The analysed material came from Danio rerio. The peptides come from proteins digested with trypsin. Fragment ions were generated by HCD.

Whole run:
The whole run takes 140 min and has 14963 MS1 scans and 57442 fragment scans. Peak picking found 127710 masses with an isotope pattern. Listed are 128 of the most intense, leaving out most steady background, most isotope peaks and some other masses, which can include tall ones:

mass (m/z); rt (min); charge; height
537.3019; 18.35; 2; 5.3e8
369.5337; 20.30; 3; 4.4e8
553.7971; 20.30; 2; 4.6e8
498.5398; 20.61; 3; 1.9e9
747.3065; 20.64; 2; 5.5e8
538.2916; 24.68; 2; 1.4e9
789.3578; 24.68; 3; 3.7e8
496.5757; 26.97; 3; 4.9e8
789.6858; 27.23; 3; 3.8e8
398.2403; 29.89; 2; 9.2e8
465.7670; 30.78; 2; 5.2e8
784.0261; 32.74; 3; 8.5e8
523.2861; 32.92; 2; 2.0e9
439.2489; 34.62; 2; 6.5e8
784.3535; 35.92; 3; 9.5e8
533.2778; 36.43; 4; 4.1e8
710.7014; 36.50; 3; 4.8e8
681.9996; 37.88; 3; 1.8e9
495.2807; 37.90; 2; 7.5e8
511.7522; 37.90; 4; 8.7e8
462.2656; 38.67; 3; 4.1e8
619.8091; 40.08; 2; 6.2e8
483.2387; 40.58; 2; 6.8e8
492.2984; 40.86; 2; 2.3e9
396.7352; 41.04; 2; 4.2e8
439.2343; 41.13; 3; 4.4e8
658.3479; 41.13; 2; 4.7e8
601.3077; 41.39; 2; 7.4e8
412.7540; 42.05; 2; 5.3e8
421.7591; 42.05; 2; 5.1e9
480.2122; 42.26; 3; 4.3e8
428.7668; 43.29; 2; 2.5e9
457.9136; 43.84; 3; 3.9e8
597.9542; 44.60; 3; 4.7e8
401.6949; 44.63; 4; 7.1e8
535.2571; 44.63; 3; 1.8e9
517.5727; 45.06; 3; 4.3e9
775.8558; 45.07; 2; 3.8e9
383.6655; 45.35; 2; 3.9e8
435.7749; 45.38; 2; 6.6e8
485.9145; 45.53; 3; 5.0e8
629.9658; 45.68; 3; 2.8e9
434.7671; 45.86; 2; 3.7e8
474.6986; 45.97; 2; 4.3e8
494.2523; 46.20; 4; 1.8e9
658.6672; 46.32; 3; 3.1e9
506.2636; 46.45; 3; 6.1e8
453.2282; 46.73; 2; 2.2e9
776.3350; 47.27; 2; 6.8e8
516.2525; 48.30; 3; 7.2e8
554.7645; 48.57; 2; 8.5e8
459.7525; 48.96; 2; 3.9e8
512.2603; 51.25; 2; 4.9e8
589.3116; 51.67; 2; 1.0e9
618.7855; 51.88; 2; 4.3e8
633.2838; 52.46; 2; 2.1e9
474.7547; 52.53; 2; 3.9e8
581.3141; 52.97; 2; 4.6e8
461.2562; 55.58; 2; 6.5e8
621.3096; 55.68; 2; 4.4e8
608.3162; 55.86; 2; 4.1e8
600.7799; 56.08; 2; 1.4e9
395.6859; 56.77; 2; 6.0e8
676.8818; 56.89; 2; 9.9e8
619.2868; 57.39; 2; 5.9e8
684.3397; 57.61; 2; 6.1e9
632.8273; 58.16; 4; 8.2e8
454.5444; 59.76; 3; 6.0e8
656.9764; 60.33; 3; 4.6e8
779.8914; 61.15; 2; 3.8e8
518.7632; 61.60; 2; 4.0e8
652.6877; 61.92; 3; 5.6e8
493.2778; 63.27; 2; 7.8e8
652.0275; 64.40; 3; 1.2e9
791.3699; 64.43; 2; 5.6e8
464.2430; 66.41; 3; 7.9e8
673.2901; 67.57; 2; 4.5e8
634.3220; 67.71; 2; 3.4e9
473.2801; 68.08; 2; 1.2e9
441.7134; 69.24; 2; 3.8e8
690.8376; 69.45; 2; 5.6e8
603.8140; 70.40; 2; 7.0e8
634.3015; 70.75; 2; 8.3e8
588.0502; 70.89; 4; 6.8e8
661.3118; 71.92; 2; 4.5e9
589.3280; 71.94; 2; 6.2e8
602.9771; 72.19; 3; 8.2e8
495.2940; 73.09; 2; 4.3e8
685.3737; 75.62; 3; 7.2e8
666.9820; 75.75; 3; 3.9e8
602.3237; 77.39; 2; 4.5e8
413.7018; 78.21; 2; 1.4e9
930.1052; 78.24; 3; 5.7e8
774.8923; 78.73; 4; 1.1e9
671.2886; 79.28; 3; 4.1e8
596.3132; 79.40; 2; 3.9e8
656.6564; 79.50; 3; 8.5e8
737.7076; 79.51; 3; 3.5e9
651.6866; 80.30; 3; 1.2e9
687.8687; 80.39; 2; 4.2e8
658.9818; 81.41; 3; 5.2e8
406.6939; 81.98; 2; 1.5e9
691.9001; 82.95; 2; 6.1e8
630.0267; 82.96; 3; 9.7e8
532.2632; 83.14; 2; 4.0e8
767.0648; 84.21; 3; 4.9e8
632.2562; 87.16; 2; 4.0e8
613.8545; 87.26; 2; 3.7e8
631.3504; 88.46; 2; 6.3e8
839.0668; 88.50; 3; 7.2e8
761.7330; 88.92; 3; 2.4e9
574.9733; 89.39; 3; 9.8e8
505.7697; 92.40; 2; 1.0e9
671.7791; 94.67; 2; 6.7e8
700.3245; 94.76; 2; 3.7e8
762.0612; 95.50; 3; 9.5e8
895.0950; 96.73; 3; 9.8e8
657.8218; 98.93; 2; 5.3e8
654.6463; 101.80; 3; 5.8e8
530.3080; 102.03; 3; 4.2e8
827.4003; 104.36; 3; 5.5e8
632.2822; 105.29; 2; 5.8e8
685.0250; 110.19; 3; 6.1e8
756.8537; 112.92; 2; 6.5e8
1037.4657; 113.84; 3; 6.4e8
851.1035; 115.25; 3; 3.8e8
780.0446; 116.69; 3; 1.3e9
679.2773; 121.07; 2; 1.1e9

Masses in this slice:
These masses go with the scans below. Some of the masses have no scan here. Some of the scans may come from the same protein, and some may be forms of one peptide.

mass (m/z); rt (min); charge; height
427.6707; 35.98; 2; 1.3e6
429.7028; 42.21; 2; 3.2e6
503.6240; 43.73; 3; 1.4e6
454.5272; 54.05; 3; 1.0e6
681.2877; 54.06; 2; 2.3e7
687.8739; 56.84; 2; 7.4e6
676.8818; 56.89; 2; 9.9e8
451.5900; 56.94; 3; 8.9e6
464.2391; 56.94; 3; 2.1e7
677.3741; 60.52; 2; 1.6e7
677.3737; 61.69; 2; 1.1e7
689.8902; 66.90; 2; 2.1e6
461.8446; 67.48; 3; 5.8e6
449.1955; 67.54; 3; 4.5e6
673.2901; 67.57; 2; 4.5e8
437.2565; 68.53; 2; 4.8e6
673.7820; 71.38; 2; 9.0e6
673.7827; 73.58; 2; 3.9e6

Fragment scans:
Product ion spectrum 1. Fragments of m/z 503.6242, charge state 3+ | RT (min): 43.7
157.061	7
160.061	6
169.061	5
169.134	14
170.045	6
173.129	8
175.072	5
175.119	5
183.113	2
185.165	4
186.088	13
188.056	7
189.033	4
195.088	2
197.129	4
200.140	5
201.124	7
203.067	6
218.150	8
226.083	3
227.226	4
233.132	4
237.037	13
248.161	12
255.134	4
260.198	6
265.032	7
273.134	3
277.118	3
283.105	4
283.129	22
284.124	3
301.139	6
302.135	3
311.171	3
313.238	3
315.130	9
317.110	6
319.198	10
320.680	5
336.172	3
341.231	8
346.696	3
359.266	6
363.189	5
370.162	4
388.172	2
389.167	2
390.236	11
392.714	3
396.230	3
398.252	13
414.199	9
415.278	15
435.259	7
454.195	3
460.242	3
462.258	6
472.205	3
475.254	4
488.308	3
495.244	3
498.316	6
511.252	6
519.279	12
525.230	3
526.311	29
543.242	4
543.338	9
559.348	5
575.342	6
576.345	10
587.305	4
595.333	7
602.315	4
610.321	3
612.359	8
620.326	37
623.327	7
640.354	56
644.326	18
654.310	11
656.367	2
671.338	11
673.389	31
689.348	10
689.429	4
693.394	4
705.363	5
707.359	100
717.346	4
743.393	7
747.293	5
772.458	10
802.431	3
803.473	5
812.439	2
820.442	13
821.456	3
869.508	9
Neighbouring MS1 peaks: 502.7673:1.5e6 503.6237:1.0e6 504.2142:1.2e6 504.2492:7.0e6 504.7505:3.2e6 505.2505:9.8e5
Assigned peaks: y2 +LK (260.198), y3 +V (359.266), y4 +E (488.308), y5 +A (559.348), y6 +N (673.389), y7 +V (772.458), y8 +P (869.508), y8++ (435.259), b3 +RAL (341.231), b4 +G (398.252), b5 +Q (526.311), b6 +N (640.354), b6++ (320.680), y6-NH3 (656.367), b6-NH3 (623.327), a3 (313.238), a5 (498.316), a6 (612.359), int(NPV) (311.171), int(NAE) (315.130), int(VNAE) (414.199), int(PVNAE) (511.252), int(PVNAEV) (610.321)
Best hit: RALGQNPVNAEVLK (almost certain)

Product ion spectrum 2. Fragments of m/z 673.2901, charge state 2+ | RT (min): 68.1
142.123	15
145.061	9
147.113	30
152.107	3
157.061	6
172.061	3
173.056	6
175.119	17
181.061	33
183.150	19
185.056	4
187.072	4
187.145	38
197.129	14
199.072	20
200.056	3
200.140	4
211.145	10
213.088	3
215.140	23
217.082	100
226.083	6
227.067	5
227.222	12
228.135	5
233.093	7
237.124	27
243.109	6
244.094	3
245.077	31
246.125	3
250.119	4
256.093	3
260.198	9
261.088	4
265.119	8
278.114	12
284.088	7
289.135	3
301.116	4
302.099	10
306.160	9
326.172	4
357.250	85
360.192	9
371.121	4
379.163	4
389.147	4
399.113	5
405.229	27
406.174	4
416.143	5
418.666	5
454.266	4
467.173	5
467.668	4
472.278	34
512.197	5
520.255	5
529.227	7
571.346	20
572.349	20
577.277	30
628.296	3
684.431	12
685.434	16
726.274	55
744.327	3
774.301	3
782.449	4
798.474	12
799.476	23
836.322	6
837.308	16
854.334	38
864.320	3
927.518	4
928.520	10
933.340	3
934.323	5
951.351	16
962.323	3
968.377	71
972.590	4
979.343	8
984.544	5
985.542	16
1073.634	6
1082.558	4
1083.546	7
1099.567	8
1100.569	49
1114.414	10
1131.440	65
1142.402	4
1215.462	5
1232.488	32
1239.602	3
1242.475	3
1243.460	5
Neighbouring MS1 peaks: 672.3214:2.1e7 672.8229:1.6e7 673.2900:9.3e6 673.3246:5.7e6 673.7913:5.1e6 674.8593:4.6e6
Assigned peaks: y1 +R (175.119), y2 +M (306.160), y3 +V (405.229), y4 +D (520.255), y5 +G (577.277), y6 +C[+45.9877] (726.274), y7 +Q (854.334), y8 +N (968.377), y9 +Y (1131.440), y10 +T (1232.488), b2 +IT (215.140), y2-NH3 (289.135), y7-H2O (836.322), y7-NH3 (837.308), y7-H2O++ (418.666), y8-NH3 (951.351), y9-NH3 (1114.414), y10-NH3 (1215.462), b2-H2O (197.129), b3-H2O (360.192), a2 (187.145), int(TYN) (379.163), int(YNQ) (406.174)
Best hit: ITYNQC[+45.9877]GDVMR (highly likely)

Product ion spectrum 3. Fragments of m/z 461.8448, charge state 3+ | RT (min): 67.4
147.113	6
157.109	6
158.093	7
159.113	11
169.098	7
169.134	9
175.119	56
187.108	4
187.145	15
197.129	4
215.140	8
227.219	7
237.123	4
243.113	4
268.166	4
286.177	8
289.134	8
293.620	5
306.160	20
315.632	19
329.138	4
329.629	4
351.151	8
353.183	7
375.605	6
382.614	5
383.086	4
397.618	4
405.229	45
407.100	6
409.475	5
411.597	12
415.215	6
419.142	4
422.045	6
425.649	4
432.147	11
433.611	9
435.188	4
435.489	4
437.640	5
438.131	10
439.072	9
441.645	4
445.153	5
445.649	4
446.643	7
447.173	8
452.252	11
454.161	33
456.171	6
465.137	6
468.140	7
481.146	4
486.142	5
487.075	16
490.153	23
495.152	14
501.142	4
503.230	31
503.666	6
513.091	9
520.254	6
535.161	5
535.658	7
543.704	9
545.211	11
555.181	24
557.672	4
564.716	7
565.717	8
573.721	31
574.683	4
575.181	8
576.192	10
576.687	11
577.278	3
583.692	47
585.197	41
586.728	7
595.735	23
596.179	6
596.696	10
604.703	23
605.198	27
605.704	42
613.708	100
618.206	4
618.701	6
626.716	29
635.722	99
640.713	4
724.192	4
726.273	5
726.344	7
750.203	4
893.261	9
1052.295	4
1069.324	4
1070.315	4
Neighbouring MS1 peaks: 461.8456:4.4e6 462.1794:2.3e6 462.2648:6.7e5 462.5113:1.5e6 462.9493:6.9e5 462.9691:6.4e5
Assigned peaks: no assignments
Best hit: unknown

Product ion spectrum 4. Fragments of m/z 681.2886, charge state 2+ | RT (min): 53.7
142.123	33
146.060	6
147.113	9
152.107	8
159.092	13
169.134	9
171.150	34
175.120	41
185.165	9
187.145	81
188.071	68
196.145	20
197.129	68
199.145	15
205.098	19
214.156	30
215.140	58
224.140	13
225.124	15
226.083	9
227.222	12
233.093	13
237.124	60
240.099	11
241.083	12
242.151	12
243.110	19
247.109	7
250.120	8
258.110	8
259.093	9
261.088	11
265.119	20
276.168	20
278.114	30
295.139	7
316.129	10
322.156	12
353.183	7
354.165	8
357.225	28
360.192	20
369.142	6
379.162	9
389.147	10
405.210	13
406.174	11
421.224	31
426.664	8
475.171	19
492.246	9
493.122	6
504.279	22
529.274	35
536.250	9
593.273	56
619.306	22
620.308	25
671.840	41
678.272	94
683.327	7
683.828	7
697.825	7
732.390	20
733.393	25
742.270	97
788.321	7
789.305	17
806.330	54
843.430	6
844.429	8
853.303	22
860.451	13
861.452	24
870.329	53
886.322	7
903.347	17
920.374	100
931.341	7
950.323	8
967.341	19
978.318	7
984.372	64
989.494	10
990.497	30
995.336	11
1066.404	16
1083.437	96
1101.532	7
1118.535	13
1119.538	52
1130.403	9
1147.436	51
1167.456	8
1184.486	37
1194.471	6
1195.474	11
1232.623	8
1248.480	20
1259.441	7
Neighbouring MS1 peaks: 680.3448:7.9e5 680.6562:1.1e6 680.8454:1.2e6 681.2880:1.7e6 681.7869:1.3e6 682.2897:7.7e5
Relative to scan 2, the neutral mass is about 16.00 Da heavier. Shared peaks include scan 2's b2 and y1. Moved by the same mass: that scan's y2 to 322.156, y3 to 421.224, y4 to 536.250, y5 to 593.273, y6 to 742.270.
Assigned peaks: y1 +R (175.120), y2 +M[+15.9949] (322.156), y3 +V (421.224), y4 +D (536.250), y5 +G (593.273), y6 +C[+45.9877] (742.270), y7 +Q (870.329), y8 +N (984.372), y9 +Y (1147.436), y10 +T (1248.480), b2 +IT (215.140), b4 +YN (492.246), b5 +Q (620.308), y3-CH4SO (357.225), y5-CH4SO (529.274), y6-CH4SO (678.272), y7-CH4SO (806.330), y7-NH3 (853.303), y7-H2O++ (426.664), y8-CH4SO (920.374), y8-NH3 (967.341), y9-CH4SO (1083.437), y9-NH3 (1130.403), y10-CH4SO (1184.486), b2-H2O (197.129), b3-H2O (360.192), a2 (187.145), int(TYN) (379.162), int(YNQ) (406.174)
Best hit: ITYNQC[+45.9877]GDVM[+15.9949]R (highly likely)

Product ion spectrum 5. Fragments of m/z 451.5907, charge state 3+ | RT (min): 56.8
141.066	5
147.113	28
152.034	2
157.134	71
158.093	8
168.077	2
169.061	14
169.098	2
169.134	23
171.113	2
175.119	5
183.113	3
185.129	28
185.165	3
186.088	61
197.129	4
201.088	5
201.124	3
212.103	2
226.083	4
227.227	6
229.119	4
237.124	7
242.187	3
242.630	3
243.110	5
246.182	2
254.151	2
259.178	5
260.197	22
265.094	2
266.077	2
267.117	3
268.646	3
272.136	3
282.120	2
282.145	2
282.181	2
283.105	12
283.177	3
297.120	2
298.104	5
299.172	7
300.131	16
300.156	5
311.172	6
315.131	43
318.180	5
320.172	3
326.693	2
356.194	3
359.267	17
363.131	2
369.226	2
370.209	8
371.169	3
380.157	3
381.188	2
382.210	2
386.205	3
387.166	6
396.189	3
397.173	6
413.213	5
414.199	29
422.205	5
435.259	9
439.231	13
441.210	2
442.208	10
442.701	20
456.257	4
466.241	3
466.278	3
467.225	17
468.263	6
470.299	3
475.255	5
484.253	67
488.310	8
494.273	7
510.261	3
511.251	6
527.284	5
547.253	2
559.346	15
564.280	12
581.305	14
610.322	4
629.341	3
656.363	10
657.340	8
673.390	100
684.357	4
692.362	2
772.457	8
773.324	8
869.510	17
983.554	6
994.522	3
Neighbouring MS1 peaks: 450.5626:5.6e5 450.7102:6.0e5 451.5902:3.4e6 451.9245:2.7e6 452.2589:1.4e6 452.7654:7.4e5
Against scan 1, the neutral mass is about 156.10 Da lighter. Recurring here: scan 1's y2, y3, y4, y5, y6, y7, y8 and y8++. Shifted by that mass: that scan's b3 to 185.129 (b2 here), b5 to 370.209 (b4 here), b6 to 484.253 (b5 here).
Assigned peaks: y1 +K (147.113), y2 +L (260.197), y3 +V (359.267), y4 +E (488.310), y5 +A (559.346), y6 +N (673.390), y7 +V (772.457), y8 +P (869.510), y8++ (435.259), y9 +N (983.554), b2 +AL (185.129), b4 +GQ (370.209), b5 +N (484.253), b6 +P (581.305), y2-H2O (242.187), y4-H2O (470.299), y6-NH3 (656.363), b5-H2O (466.241), b5-NH3 (467.225), b6-NH3 (564.280), a2 (157.134), a5 (456.257), int(GQ-CO) (158.093), int(PV-CO) (169.134), int(LG) (171.113), int(GQ) (186.088), int(PV) (197.129), int(AE) (201.088), int(EV-CO) (201.124), int(NP) (212.103), int(EV) (229.119), int(QN) (243.110), int(AEV-H2O) (282.145), int(NAE-H2O) (297.120), int(LGQ) (299.172), int(GQN) (300.131), int(AEV) (300.156), int(NPV) (311.172), int(NAE) (315.131), int(PVNA) (382.210), int(LGQN) (413.213), int(VNAE) (414.199), int(QNPV) (439.231), int(PVNAE) (511.251), int(PVNAEV) (610.322)
Best hit: ALGQNPVNAEVLK (almost certain)

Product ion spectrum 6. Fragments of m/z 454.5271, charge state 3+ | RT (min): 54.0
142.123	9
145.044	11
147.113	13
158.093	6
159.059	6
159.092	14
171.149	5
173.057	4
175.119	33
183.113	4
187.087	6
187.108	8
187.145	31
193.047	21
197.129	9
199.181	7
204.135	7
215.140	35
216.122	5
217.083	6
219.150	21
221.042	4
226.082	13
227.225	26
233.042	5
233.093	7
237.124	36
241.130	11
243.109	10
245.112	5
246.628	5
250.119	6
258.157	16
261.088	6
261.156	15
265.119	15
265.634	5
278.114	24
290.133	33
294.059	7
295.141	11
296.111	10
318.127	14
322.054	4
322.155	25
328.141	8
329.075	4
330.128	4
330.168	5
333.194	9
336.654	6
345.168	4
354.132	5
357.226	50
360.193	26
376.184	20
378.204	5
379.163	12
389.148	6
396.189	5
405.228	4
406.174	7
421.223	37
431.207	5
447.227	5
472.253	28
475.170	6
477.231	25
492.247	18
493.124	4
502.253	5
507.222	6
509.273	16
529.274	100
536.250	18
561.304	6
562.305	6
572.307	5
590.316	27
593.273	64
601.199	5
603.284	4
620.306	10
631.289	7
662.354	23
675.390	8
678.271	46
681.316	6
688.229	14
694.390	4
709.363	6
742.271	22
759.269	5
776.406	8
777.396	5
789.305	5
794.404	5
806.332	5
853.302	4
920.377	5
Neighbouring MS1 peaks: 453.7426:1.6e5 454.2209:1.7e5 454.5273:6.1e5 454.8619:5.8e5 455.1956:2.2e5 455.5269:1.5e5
The same neutral mass as scan 4, at another charge and at about the same time. Shared peaks include scan 4's b4, b5, y1, y2, y3, y4, y5 and y6.
Assigned peaks: y1 +R (175.119), y2 +M[+15.9949] (322.155), y3 +V (421.223), y4 +D (536.250), y5 +G (593.273), y6 +C[+45.9877] (742.271), b2 +IT (215.140), b3 +Y (378.204), b4 +N (492.247), b5 +Q (620.306), y1-NH3 (158.093), y2-CH4SO (258.157), y3-CH4SO (357.226), y4-CH4SO (472.253), y5-CH4SO (529.274), y6-CH4SO (678.271), y7-CH4SO (806.332), y7-NH3 (853.302), y8-CH4SO (920.377), b2-H2O (197.129), b3-H2O (360.193), b5-NH3 (603.284), a2 (187.145), int(C[+45.9877]GD) (322.054), int(TYN) (379.163), int(YNQ) (406.174), int(TYNQ) (507.222)
Best hit: ITYNQC[+45.9877]GDVM[+15.9949]R (highly likely)

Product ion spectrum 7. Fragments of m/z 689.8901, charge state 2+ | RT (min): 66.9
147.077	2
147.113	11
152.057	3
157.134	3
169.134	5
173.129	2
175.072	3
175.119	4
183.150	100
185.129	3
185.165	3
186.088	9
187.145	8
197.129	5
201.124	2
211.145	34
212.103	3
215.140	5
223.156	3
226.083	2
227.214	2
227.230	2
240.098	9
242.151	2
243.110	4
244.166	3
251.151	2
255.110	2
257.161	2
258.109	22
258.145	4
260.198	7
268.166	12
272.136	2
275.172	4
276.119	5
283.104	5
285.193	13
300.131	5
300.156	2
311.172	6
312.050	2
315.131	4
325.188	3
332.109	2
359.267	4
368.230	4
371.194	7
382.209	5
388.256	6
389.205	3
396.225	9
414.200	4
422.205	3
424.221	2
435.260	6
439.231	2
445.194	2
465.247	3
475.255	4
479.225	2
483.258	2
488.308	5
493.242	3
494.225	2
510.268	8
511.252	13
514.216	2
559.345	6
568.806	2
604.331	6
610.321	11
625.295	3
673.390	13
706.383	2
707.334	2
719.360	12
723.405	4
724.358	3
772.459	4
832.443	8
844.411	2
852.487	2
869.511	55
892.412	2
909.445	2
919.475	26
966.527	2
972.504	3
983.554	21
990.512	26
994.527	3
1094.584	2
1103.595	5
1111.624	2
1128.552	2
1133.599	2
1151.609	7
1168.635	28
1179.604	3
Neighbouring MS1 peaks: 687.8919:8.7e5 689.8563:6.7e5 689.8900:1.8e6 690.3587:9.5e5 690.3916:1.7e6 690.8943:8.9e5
Against scan 5, the neutral mass is about 26.02 Da heavier. Shared peaks include scan 5's y3, y4, y5, y6, y7, y8, y8++ and y9. Shifted by that mass: that scan's b2 to 211.145, b4 to 396.225, b5 to 510.268.
Assigned peaks: y1 +K (147.113), y2 +L (260.198), y3 +V (359.267), y4 +E (488.308), y5 +A (559.345), y6 +N (673.390), y7 +V (772.459), y8 +P (869.511), y8++ (435.260), y9 +N (983.554), y11 +GQ (1168.635), b2 +(+26.02)-AL (211.145), b3 +G (268.166), b4 +Q (396.225), b5 +N (510.268), y8-NH3 (852.487), y9-NH3 (966.527), y10-NH3 (1094.584), y11-NH3 (1151.609), b5-NH3 (493.242), a2 (183.150), a4 (368.230), int(PV-CO) (169.134), int(GQ) (186.088), int(PV) (197.129), int(NP) (212.103), int(QN) (243.110), int(GQN) (300.131), int(AEV) (300.156), int(NPV) (311.172), int(NAE) (315.131), int(PVNA) (382.209), int(VNAE) (414.200), int(QNPV) (439.231), int(PVNAE) (511.252), int(PVNAEV) (610.321)
Best hit: (+26.02)-ALGQNPVNAEVLK (highly likely)

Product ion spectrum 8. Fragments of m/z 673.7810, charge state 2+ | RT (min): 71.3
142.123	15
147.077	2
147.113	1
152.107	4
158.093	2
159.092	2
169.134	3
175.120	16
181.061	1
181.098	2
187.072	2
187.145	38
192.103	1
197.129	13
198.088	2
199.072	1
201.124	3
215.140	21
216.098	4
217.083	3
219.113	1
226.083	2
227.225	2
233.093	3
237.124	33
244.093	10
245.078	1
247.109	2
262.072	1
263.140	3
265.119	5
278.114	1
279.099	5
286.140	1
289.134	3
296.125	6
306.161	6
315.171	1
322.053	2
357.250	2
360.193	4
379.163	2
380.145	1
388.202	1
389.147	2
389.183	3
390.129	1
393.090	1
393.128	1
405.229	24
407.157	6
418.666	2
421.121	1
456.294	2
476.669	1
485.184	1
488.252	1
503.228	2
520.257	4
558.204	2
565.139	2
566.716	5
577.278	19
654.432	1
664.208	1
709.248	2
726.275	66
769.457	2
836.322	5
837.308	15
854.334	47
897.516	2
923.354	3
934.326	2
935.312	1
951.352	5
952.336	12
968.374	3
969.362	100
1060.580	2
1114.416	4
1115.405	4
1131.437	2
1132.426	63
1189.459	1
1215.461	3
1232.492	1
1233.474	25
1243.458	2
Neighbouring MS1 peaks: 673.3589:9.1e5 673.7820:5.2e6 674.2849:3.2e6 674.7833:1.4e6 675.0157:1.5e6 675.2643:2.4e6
Against scan 2, the neutral mass is about 0.98 Da heavier. Shared peaks include that scan's b2, y1, y2, y3, y4, y5, y6 and y7. Moved by the same mass: that scan's y8 to 969.362, y9 to 1132.426, y10 to 1233.474.
Assigned peaks: y1 +R (175.120), y2 +M (306.161), y3 +V (405.229), y4 +D (520.257), y5 +G (577.278), y6 +C[+45.9877] (726.275), y7 +Q (854.334), y8 +N[+0.9840] (969.362), y8++ (485.184), y9 +Y (1132.426), y9++ (566.716), y10 +T (1233.474), b2 +IT (215.140), y1-NH3 (158.093), y2-NH3 (289.134), y3-NH3 (388.202), y4-NH3 (503.228), y6-NH3 (709.248), y7-H2O (836.322), y7-NH3 (837.308), y7-H2O++ (418.666), y8-H2O (951.352), y8-NH3 (952.336), y8-NH3++ (476.669), y9-H2O (1114.416), y9-NH3 (1115.405), y9-NH3++ (558.204), y10-H2O (1215.461), b2-H2O (197.129), b3-H2O (360.193), a2 (187.145), int(N[+0.9840]Q-CO) (216.098), int(TY-CO) (237.124), int(N[+0.9840]Q) (244.093), int(TY-H2O) (247.109), int(TY) (265.119), int(YN[+0.9840]) (279.099), int(C[+45.9877]GD) (322.053), int(TYN[+0.9840]) (380.145), int(N[+0.9840]QC[+45.9877]) (393.090), int(YN[+0.9840]Q) (407.157), int(C[+45.9877]GDV) (421.121)
Best hit: ITYN[+0.9840]QC[+45.9877]GDVMR (highly likely)

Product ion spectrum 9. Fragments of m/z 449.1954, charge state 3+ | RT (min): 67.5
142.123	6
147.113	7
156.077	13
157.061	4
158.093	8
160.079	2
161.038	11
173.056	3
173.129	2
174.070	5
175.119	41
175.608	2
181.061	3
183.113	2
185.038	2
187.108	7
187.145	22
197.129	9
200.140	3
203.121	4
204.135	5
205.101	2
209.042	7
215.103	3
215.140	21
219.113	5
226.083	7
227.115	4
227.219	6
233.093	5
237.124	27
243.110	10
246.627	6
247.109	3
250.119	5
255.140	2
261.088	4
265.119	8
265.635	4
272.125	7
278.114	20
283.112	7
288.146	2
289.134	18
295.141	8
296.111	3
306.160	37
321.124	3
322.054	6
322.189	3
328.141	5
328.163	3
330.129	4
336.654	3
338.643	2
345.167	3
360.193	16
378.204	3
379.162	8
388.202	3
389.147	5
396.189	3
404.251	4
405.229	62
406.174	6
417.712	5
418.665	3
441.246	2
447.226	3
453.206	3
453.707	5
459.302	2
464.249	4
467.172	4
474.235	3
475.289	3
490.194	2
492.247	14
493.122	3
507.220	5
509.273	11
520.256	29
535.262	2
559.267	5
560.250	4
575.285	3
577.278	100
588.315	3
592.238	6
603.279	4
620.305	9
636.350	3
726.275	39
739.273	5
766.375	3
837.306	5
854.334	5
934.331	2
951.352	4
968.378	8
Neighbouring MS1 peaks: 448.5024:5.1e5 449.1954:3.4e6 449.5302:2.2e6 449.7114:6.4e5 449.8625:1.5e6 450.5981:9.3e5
The same neutral mass as scan 2, at another charge. Recurring here: that scan's y1, y2, y3, y4, y5, y6, y7 and y8.
Assigned peaks: y1 +R (175.119), y2 +M (306.160), y3 +V (405.229), y3++ (203.121), y4 +D (520.256), y5 +G (577.278), y6 +C[+45.9877] (726.275), y7 +Q (854.334), y8 +N (968.378), b2 +IT (215.140), b3 +Y (378.204), b4 +N (492.247), b5 +Q (620.305), y1-NH3 (158.093), y2-NH3 (289.134), y3-NH3 (388.202), y5-H2O (559.267), y5-NH3 (560.250), y7-NH3 (837.306), y7-H2O++ (418.665), y8-NH3 (951.352), b2-H2O (197.129), b3-H2O (360.193), b4-H2O (474.235), b5-NH3 (603.279), a2 (187.145), a4 (464.249), int(GD) (173.056), int(DV-CO) (187.108), int(DV) (215.103), int(TY-CO) (237.124), int(NQ) (243.110), int(TY-H2O) (247.109), int(YN-CO) (250.119), int(TY) (265.119), int(GDV) (272.125), int(YN) (278.114), int(C[+45.9877]GD) (322.054), int(TYN) (379.162), int(YNQ) (406.174), int(TYNQ) (507.220)
Best hit: ITYNQC[+45.9877]GDVMR (highly likely)

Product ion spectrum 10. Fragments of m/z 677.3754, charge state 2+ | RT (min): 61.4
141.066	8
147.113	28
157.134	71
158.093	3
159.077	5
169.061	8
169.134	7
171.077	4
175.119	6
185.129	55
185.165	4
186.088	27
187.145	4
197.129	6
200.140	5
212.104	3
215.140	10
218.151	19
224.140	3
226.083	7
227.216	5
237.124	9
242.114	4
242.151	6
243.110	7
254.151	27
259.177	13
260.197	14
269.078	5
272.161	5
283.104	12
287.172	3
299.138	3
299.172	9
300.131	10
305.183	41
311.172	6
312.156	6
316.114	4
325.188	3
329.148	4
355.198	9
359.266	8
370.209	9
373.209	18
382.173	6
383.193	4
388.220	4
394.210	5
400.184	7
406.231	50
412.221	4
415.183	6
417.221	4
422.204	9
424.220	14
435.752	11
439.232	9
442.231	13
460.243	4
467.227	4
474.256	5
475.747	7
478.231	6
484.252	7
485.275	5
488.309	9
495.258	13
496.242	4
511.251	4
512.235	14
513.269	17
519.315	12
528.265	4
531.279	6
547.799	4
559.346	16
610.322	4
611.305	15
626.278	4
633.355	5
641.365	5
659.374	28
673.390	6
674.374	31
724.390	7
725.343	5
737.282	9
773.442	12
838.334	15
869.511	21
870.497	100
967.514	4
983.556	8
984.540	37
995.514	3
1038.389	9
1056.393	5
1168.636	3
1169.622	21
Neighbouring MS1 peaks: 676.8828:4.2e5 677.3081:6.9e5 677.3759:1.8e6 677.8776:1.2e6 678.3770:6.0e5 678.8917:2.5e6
Against scan 5, this peptide measures about 0.99 Da heavier. Shared peaks include that scan's b2, b4, b5, y1, y2, y3, y4 and y5. Moved by the same mass, divided by the ion's charge: that scan's y6 to 674.374, y7 to 773.442, y8 to 870.497, y8++ to 435.752, y9 to 984.540.
Assigned peaks: y1 +K (147.113), y2 +L (260.197), y3 +V (359.266), y4 +E (488.309), y5 +A (559.346), y6 +N(+0.98) (674.374), y7 +V (773.442), y8 +P (870.497), y8++ (435.752), y9 +N (984.540), y11 +GQ (1169.622), b2 +AL (185.129), b3 +G (242.151), b4 +Q (370.209), b5 +N (484.252), y9-NH3 (967.514), y10-H2O++ (547.799), b3-H2O (224.140), b5-NH3 (467.227), a2 (157.134), int(LGQ) (299.172), int(GQN) (300.131), int(NPV) (311.172), int(PVN(+0.98)) (312.156), int(N(+0.98)AE) (316.114), int(PVN(+0.98)A) (383.193), int(VN(+0.98)AE) (415.183), int(QNPV) (439.232), int(PVN(+0.98)AE) (512.235), int(PVN(+0.98)AEV) (611.305)
Best hit: ALGQNPVN(+0.98)AEVLK (almost certain)

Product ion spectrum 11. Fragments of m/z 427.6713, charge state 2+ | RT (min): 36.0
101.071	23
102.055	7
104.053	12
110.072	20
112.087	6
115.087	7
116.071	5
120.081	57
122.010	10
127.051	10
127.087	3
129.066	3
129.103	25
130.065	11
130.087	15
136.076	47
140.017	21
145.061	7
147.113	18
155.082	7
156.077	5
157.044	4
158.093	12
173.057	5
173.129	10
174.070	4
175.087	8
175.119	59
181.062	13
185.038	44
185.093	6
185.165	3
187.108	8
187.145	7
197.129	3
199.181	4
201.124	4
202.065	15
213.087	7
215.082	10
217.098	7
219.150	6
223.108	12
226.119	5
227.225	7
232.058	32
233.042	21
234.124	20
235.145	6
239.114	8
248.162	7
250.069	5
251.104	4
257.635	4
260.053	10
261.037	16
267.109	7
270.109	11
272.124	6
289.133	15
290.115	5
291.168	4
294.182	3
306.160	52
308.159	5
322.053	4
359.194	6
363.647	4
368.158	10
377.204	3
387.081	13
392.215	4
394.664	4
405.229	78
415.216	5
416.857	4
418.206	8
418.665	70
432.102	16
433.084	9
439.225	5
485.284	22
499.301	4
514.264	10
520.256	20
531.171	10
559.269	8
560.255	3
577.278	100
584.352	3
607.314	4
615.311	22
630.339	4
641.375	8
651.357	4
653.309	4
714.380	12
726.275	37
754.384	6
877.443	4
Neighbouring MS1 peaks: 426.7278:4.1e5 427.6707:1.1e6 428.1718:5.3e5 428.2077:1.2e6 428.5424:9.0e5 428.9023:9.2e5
Relative to scan 9, the neutral mass is about 491.24 Da lighter. The peaks in common include scan 9's y1, y2, y3, y4, y5 and y6.
Assigned peaks: y1 +R (175.119), y2 +M (306.160), y3 +V (405.229), y4 +D (520.256), y5 +G (577.278), y6 +C[+45.9877] (726.275), y1-NH3 (158.093), y2-NH3 (289.133), y5-H2O (559.269), y5-NH3 (560.255), b2-H2O (260.053), b2-NH3 (261.037), b4-H2O (432.102), b4-NH3 (433.084), b5-H2O (531.171), a1 (101.071), a2 (250.069), prec-H2O++ (418.665), int(GD-CO) (145.061), int(GD) (173.057), int(GDV) (272.124), int(C[+45.9877]GD) (322.053), Imm-M (104.053), Imm-R-NH3 (112.087)
Best hit: QC[+45.9877]GDVMR (highly likely)

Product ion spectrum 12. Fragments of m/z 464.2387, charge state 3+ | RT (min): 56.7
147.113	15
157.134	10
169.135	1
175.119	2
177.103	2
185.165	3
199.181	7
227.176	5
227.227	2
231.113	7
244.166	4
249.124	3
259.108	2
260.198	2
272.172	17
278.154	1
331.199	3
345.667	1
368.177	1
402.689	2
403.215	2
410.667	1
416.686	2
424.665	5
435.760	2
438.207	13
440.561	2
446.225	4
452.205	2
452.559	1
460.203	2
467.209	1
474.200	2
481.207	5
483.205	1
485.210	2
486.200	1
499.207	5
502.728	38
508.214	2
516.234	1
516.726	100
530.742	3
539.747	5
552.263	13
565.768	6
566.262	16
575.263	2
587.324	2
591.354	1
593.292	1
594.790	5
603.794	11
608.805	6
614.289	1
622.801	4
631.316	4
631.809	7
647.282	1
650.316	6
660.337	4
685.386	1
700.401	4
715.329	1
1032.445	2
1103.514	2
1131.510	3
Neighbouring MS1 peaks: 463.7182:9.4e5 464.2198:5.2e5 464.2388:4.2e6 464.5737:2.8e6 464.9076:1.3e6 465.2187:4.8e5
Assigned peaks: no assignments
Best hit: none found

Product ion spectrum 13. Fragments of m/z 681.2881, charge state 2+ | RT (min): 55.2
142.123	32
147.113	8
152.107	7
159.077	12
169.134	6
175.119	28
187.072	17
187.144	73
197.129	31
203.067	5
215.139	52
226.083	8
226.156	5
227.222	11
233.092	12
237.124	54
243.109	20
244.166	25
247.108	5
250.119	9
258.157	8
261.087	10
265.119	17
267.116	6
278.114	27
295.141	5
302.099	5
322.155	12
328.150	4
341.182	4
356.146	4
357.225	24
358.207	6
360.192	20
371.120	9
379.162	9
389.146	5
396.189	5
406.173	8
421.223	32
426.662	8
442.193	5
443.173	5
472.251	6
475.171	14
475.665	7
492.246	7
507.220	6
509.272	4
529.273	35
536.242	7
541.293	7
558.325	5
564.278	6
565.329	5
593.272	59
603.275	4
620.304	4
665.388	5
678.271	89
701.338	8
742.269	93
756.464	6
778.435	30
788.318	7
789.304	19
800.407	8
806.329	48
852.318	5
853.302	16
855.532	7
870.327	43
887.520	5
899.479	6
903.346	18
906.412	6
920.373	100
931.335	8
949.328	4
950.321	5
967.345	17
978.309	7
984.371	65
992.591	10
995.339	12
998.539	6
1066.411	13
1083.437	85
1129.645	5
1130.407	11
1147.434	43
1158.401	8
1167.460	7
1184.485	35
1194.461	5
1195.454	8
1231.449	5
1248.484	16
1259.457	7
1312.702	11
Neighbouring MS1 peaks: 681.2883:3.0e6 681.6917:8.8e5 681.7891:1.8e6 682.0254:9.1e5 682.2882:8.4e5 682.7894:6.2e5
The same precursor as scan 4, but 2 min later. Shared peaks include that scan's y2, y3, y5, y6, y7, y8, y9 and y10.
Assigned peaks: y1 +R (175.119), y2 +M[+15.9949] (322.155), y3 +V (421.223), y5 +GD (593.272), y6 +C[+45.9877] (742.269), y7 +Q (870.327), y8 +N (984.371), y9 +Y (1147.434), y10 +T (1248.484), b2 +IT (215.139), b4 +YN (492.246), b5 +Q (620.304), y2-CH4SO (258.157), y3-CH4SO (357.225), y4-CH4SO (472.251), y5-CH4SO (529.273), y6-CH4SO (678.271), y7-CH4SO (806.329), y7-H2O (852.318), y7-NH3 (853.302), y7-H2O++ (426.662), y8-CH4SO (920.373), y8-NH3 (967.345), y9-CH4SO (1083.437), y9-NH3 (1130.407), y10-CH4SO (1184.485), y10-NH3 (1231.449), b2-H2O (197.129), b3-H2O (360.192), b5-NH3 (603.275), a2 (187.144), int(TYN) (379.162), int(YNQ) (406.173), int(TYNQ) (507.220)
Best hit: ITYNQC[+45.9877]GDVM[+15.9949]R (highly likely)
Likely co-fragmented peptide: GEDSVPETVHHVVVTVNPK/3 at m/z 681.69, with y1 (147.113), b2 (187.072), y2 (244.166), b3 (302.099), y3 (358.207), y5 (558.325), y7 (756.464), y8 (855.532), y9 (992.591), y10 (1129.645)

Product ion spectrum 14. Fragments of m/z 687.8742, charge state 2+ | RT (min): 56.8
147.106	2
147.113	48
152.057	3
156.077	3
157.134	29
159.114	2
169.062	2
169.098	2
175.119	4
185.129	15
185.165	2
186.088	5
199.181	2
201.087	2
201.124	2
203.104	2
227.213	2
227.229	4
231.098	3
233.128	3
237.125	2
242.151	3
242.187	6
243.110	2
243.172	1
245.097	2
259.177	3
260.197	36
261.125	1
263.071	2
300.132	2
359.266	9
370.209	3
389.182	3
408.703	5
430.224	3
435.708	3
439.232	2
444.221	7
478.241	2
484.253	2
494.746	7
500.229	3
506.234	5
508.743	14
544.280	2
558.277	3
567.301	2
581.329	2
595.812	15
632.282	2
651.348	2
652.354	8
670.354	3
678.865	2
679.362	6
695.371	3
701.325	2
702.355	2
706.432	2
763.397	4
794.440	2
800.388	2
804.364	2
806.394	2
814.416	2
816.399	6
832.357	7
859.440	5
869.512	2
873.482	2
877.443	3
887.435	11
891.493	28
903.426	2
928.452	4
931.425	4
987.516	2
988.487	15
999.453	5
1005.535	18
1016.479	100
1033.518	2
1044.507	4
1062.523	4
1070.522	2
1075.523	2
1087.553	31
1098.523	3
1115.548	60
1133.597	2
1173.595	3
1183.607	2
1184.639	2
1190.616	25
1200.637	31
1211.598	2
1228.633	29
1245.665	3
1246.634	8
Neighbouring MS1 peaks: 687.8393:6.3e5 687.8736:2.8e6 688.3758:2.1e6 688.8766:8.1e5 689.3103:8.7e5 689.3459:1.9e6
Relative to scan 5, the neutral mass is about 21.98 Da heavier. Shared peaks include that scan's b2, b4, b5, y1, y2 and y3. Moved by the same mass: that scan's y5 to 581.329, y6 to 695.371, y7 to 794.440, y8 to 891.493, y9 to 1005.535.
Assigned peaks: y1 +K (147.113), y2 +L (260.197), y3 +V (359.266), y5 +AE(+21.98) (581.329), y6 +N (695.371), y7 +V (794.440), y8 +P (891.493), y9 +N (1005.535), y10 +Q (1133.597), y10++ (567.301), y11 +G (1190.616), y11++ (595.812), y12++ +L (652.354), b2 +AL (185.129), b3 +G (242.151), b4 +Q (370.209), b5 +N (484.253), b10 (1016.479), b11 +V (1115.548), b12 +L (1228.633), y2-H2O (242.187), y2-NH3 (243.172), y8-H2O (873.482), y11-NH3 (1173.595), b10-NH3 (999.453), b11-NH3 (1098.523), b12-NH3 (1211.598), a2 (157.134), a10 (988.487), a11 (1087.553), a12 (1200.637), prec-H2O++ (678.865), prec-NH3++ (679.362), int(GQ) (186.088), int(QN) (243.110), int(GQN) (300.132), int(QNPV) (439.232)
Best hit: ALGQNPVNAEVLK plus a sodium ion in place of a proton (+21.982 Da), site not determined (highly likely)

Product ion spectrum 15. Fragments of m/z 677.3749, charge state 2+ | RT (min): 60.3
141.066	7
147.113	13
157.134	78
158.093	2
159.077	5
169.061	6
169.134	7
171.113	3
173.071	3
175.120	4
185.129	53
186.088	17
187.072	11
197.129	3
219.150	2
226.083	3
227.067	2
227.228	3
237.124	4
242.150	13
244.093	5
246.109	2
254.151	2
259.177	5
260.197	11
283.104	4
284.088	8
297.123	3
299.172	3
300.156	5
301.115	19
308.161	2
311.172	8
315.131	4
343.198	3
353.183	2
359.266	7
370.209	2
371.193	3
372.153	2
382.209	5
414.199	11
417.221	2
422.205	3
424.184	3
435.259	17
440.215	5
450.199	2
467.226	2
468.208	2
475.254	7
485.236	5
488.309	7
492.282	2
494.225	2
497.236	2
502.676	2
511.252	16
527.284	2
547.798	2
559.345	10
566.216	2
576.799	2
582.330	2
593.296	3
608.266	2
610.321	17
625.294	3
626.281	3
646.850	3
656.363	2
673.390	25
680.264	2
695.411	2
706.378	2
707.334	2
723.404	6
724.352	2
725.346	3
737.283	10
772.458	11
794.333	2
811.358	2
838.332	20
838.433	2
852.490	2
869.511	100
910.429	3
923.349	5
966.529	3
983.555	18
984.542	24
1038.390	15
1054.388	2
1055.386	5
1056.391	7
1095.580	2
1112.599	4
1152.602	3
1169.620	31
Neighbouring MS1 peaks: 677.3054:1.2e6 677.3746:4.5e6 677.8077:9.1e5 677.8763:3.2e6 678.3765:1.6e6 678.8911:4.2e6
Same precursor as scan 10. A modification may sit on another residue here, which would move the fragments between the two sites. The peaks in common include that scan's b2, b3, y1, y2, y3, y4, y5 and y11.
Assigned peaks: y1 +K (147.113), y2 +L (260.197), y3 +V (359.266), y4 +E (488.309), y5 +A (559.345), y6 +N (673.390), y7 +V (772.458), y8 +P (869.511), y8++ (435.259), y9 +N (983.555), y9++ (492.282), y10 +Q(+0.98) (1112.599), y11 +G (1169.620), b2 +AL (185.129), b3 +G (242.150), b4 +Q(+0.98) (371.193), b5 +N (485.236), y6-NH3 (656.363), y8-NH3 (852.490), y9-NH3 (966.529), y10-NH3 (1095.580), y10-H2O++ (547.798), y11-NH3 (1152.602), y11-NH3++ (576.799), b4-H2O (353.183), b5-H2O (467.226), b5-NH3 (468.208), a2 (157.134), a4 (343.198), int(NA-CO) (158.093), int(GQ(+0.98)-CO) (159.077), int(PV-CO) (169.134), int(LG) (171.113), int(NA) (186.088), int(GQ(+0.98)) (187.072), int(PV) (197.129), int(Q(+0.98)N) (244.093), int(LGQ(+0.98)) (300.156), int(GQ(+0.98)N) (301.115), int(NPV) (311.172), int(NAE) (315.131), int(PVNA) (382.209), int(LGQ(+0.98)N) (414.199), int(Q(+0.98)NPV) (440.215), int(PVNAE) (511.252), int(PVNAEV) (610.321)
Best hit: ALGQ(+0.98)NPVNAEVLK (more likely than not) / ALGQN(+0.98)PVNAEVLK (less likely)

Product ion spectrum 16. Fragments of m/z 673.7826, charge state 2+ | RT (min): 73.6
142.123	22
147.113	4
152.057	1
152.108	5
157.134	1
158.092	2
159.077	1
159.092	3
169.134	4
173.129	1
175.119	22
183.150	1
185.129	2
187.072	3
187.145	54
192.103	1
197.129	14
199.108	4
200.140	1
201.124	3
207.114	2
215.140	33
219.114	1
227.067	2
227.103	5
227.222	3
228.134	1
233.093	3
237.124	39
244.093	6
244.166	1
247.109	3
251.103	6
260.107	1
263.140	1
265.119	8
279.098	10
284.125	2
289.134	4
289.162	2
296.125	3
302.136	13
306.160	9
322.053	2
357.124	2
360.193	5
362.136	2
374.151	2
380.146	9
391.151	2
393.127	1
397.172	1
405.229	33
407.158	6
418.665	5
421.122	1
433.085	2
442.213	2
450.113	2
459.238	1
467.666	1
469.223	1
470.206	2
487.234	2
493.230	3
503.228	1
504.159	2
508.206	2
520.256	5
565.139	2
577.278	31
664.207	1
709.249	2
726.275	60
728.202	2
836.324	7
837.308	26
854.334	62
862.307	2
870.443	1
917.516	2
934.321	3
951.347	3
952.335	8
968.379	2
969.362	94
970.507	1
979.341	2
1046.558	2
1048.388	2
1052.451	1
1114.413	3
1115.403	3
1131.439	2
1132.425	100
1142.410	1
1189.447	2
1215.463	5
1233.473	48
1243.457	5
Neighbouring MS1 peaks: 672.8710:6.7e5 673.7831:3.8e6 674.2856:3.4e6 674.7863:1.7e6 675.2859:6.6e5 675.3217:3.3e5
Same precursor as scan 8, but 2 min later. Shared peaks include that scan's y3, y4, y5, y6, y7, y8, y9 and y10.
Assigned peaks: y1 +R (175.119), y2 +M (306.160), y3 +V (405.229), y4 +D (520.256), y5 +G (577.278), y6 +C[+45.9877] (726.275), y7 +Q (854.334), y8 +N[+0.9840] (969.362), y9 +Y (1132.425), y10 +T (1233.473), b2 +IT (215.140), b4 +YN[+0.9840] (493.230), y1-NH3 (158.092), y2-NH3 (289.134), y4-NH3 (503.228), y6-NH3 (709.249), y7-H2O (836.324), y7-NH3 (837.308), y7-H2O++ (418.665), y8-H2O (951.347), y8-NH3 (952.335), y9-H2O (1114.413), y9-NH3 (1115.403), y10-H2O (1215.463), b2-H2O (197.129), b3-H2O (360.193), a2 (187.145), int(TY-CO) (237.124), int(N[+0.9840]Q) (244.093), int(TY-H2O) (247.109), int(YN[+0.9840]-CO) (251.103), int(TY) (265.119), int(YN[+0.9840]) (279.098), int(C[+45.9877]GD) (322.053), int(TYN[+0.9840]-H2O) (362.136), int(TYN[+0.9840]) (380.146), int(YN[+0.9840]Q) (407.158), int(C[+45.9877]GDV) (421.122), int(N[+0.9840]QC[+45.9877]G) (450.113), int(TYN[+0.9840]Q) (508.206)
Best hit: ITYN[+0.9840]QC[+45.9877]GDVMR (highly likely)

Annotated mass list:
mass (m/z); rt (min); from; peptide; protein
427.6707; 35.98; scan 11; QC[+45.9877]GDVMR; Uncharacterized protein isoform X4 (A0A8M6Z3P2)
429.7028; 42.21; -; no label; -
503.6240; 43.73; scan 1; RALGQNPVNAEVLK; Uncharacterized protein isoform X4 (A0A8M6Z3P2)
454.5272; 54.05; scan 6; ITYNQC[+45.9877]GDVM[+15.9949]R; Uncharacterized protein isoform X4 (A0A8M6Z3P2)
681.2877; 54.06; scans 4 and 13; ITYNQC[+45.9877]GDVM[+15.9949]R; Uncharacterized protein isoform X4 (A0A8M6Z3P2)
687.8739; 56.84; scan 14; ALGQNPVNAEVLK and a sodium ion in place of a proton (+21.982 Da), position not fixed by the fragments; Uncharacterized protein isoform X4 (A0A8M6Z3P2)
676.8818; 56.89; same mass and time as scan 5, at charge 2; ALGQNPVNAEVLK; Uncharacterized protein isoform X4 (A0A8M6Z3P2)
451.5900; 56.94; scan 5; ALGQNPVNAEVLK; Uncharacterized protein isoform X4 (A0A8M6Z3P2)
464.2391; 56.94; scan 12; no label; -
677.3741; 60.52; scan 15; ALGQ(+0.98)NPVNAEVLK (site uncertain); Uncharacterized protein isoform X4 (A0A8M6Z3P2)
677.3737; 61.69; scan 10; ALGQNPVN(+0.98)AEVLK; Uncharacterized protein isoform X4 (A0A8M6Z3P2)
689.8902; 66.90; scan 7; (+26.02)-ALGQNPVNAEVLK; Uncharacterized protein isoform X4 (A0A8M6Z3P2)
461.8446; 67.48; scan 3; no label; -
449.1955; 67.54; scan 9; ITYNQC[+45.9877]GDVMR; Uncharacterized protein isoform X4 (A0A8M6Z3P2)
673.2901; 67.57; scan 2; ITYNQC[+45.9877]GDVMR; Uncharacterized protein isoform X4 (A0A8M6Z3P2)
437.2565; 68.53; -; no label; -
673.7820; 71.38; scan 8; ITYN[+0.9840]QC[+45.9877]GDVMR; Uncharacterized protein isoform X4 (A0A8M6Z3P2)
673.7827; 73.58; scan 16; ITYN[+0.9840]QC[+45.9877]GDVMR; Uncharacterized protein isoform X4 (A0A8M6Z3P2)

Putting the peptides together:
- Scans 1, 2, 4, 5, 6, 7, 8, 9, 10, 11, 13, 14, 15 and 16: 4 peptides of Uncharacterized protein isoform X4 (hm:zehn1575, A0A8M6Z3P2). These scans cover residues 85-108 of its 209 residues.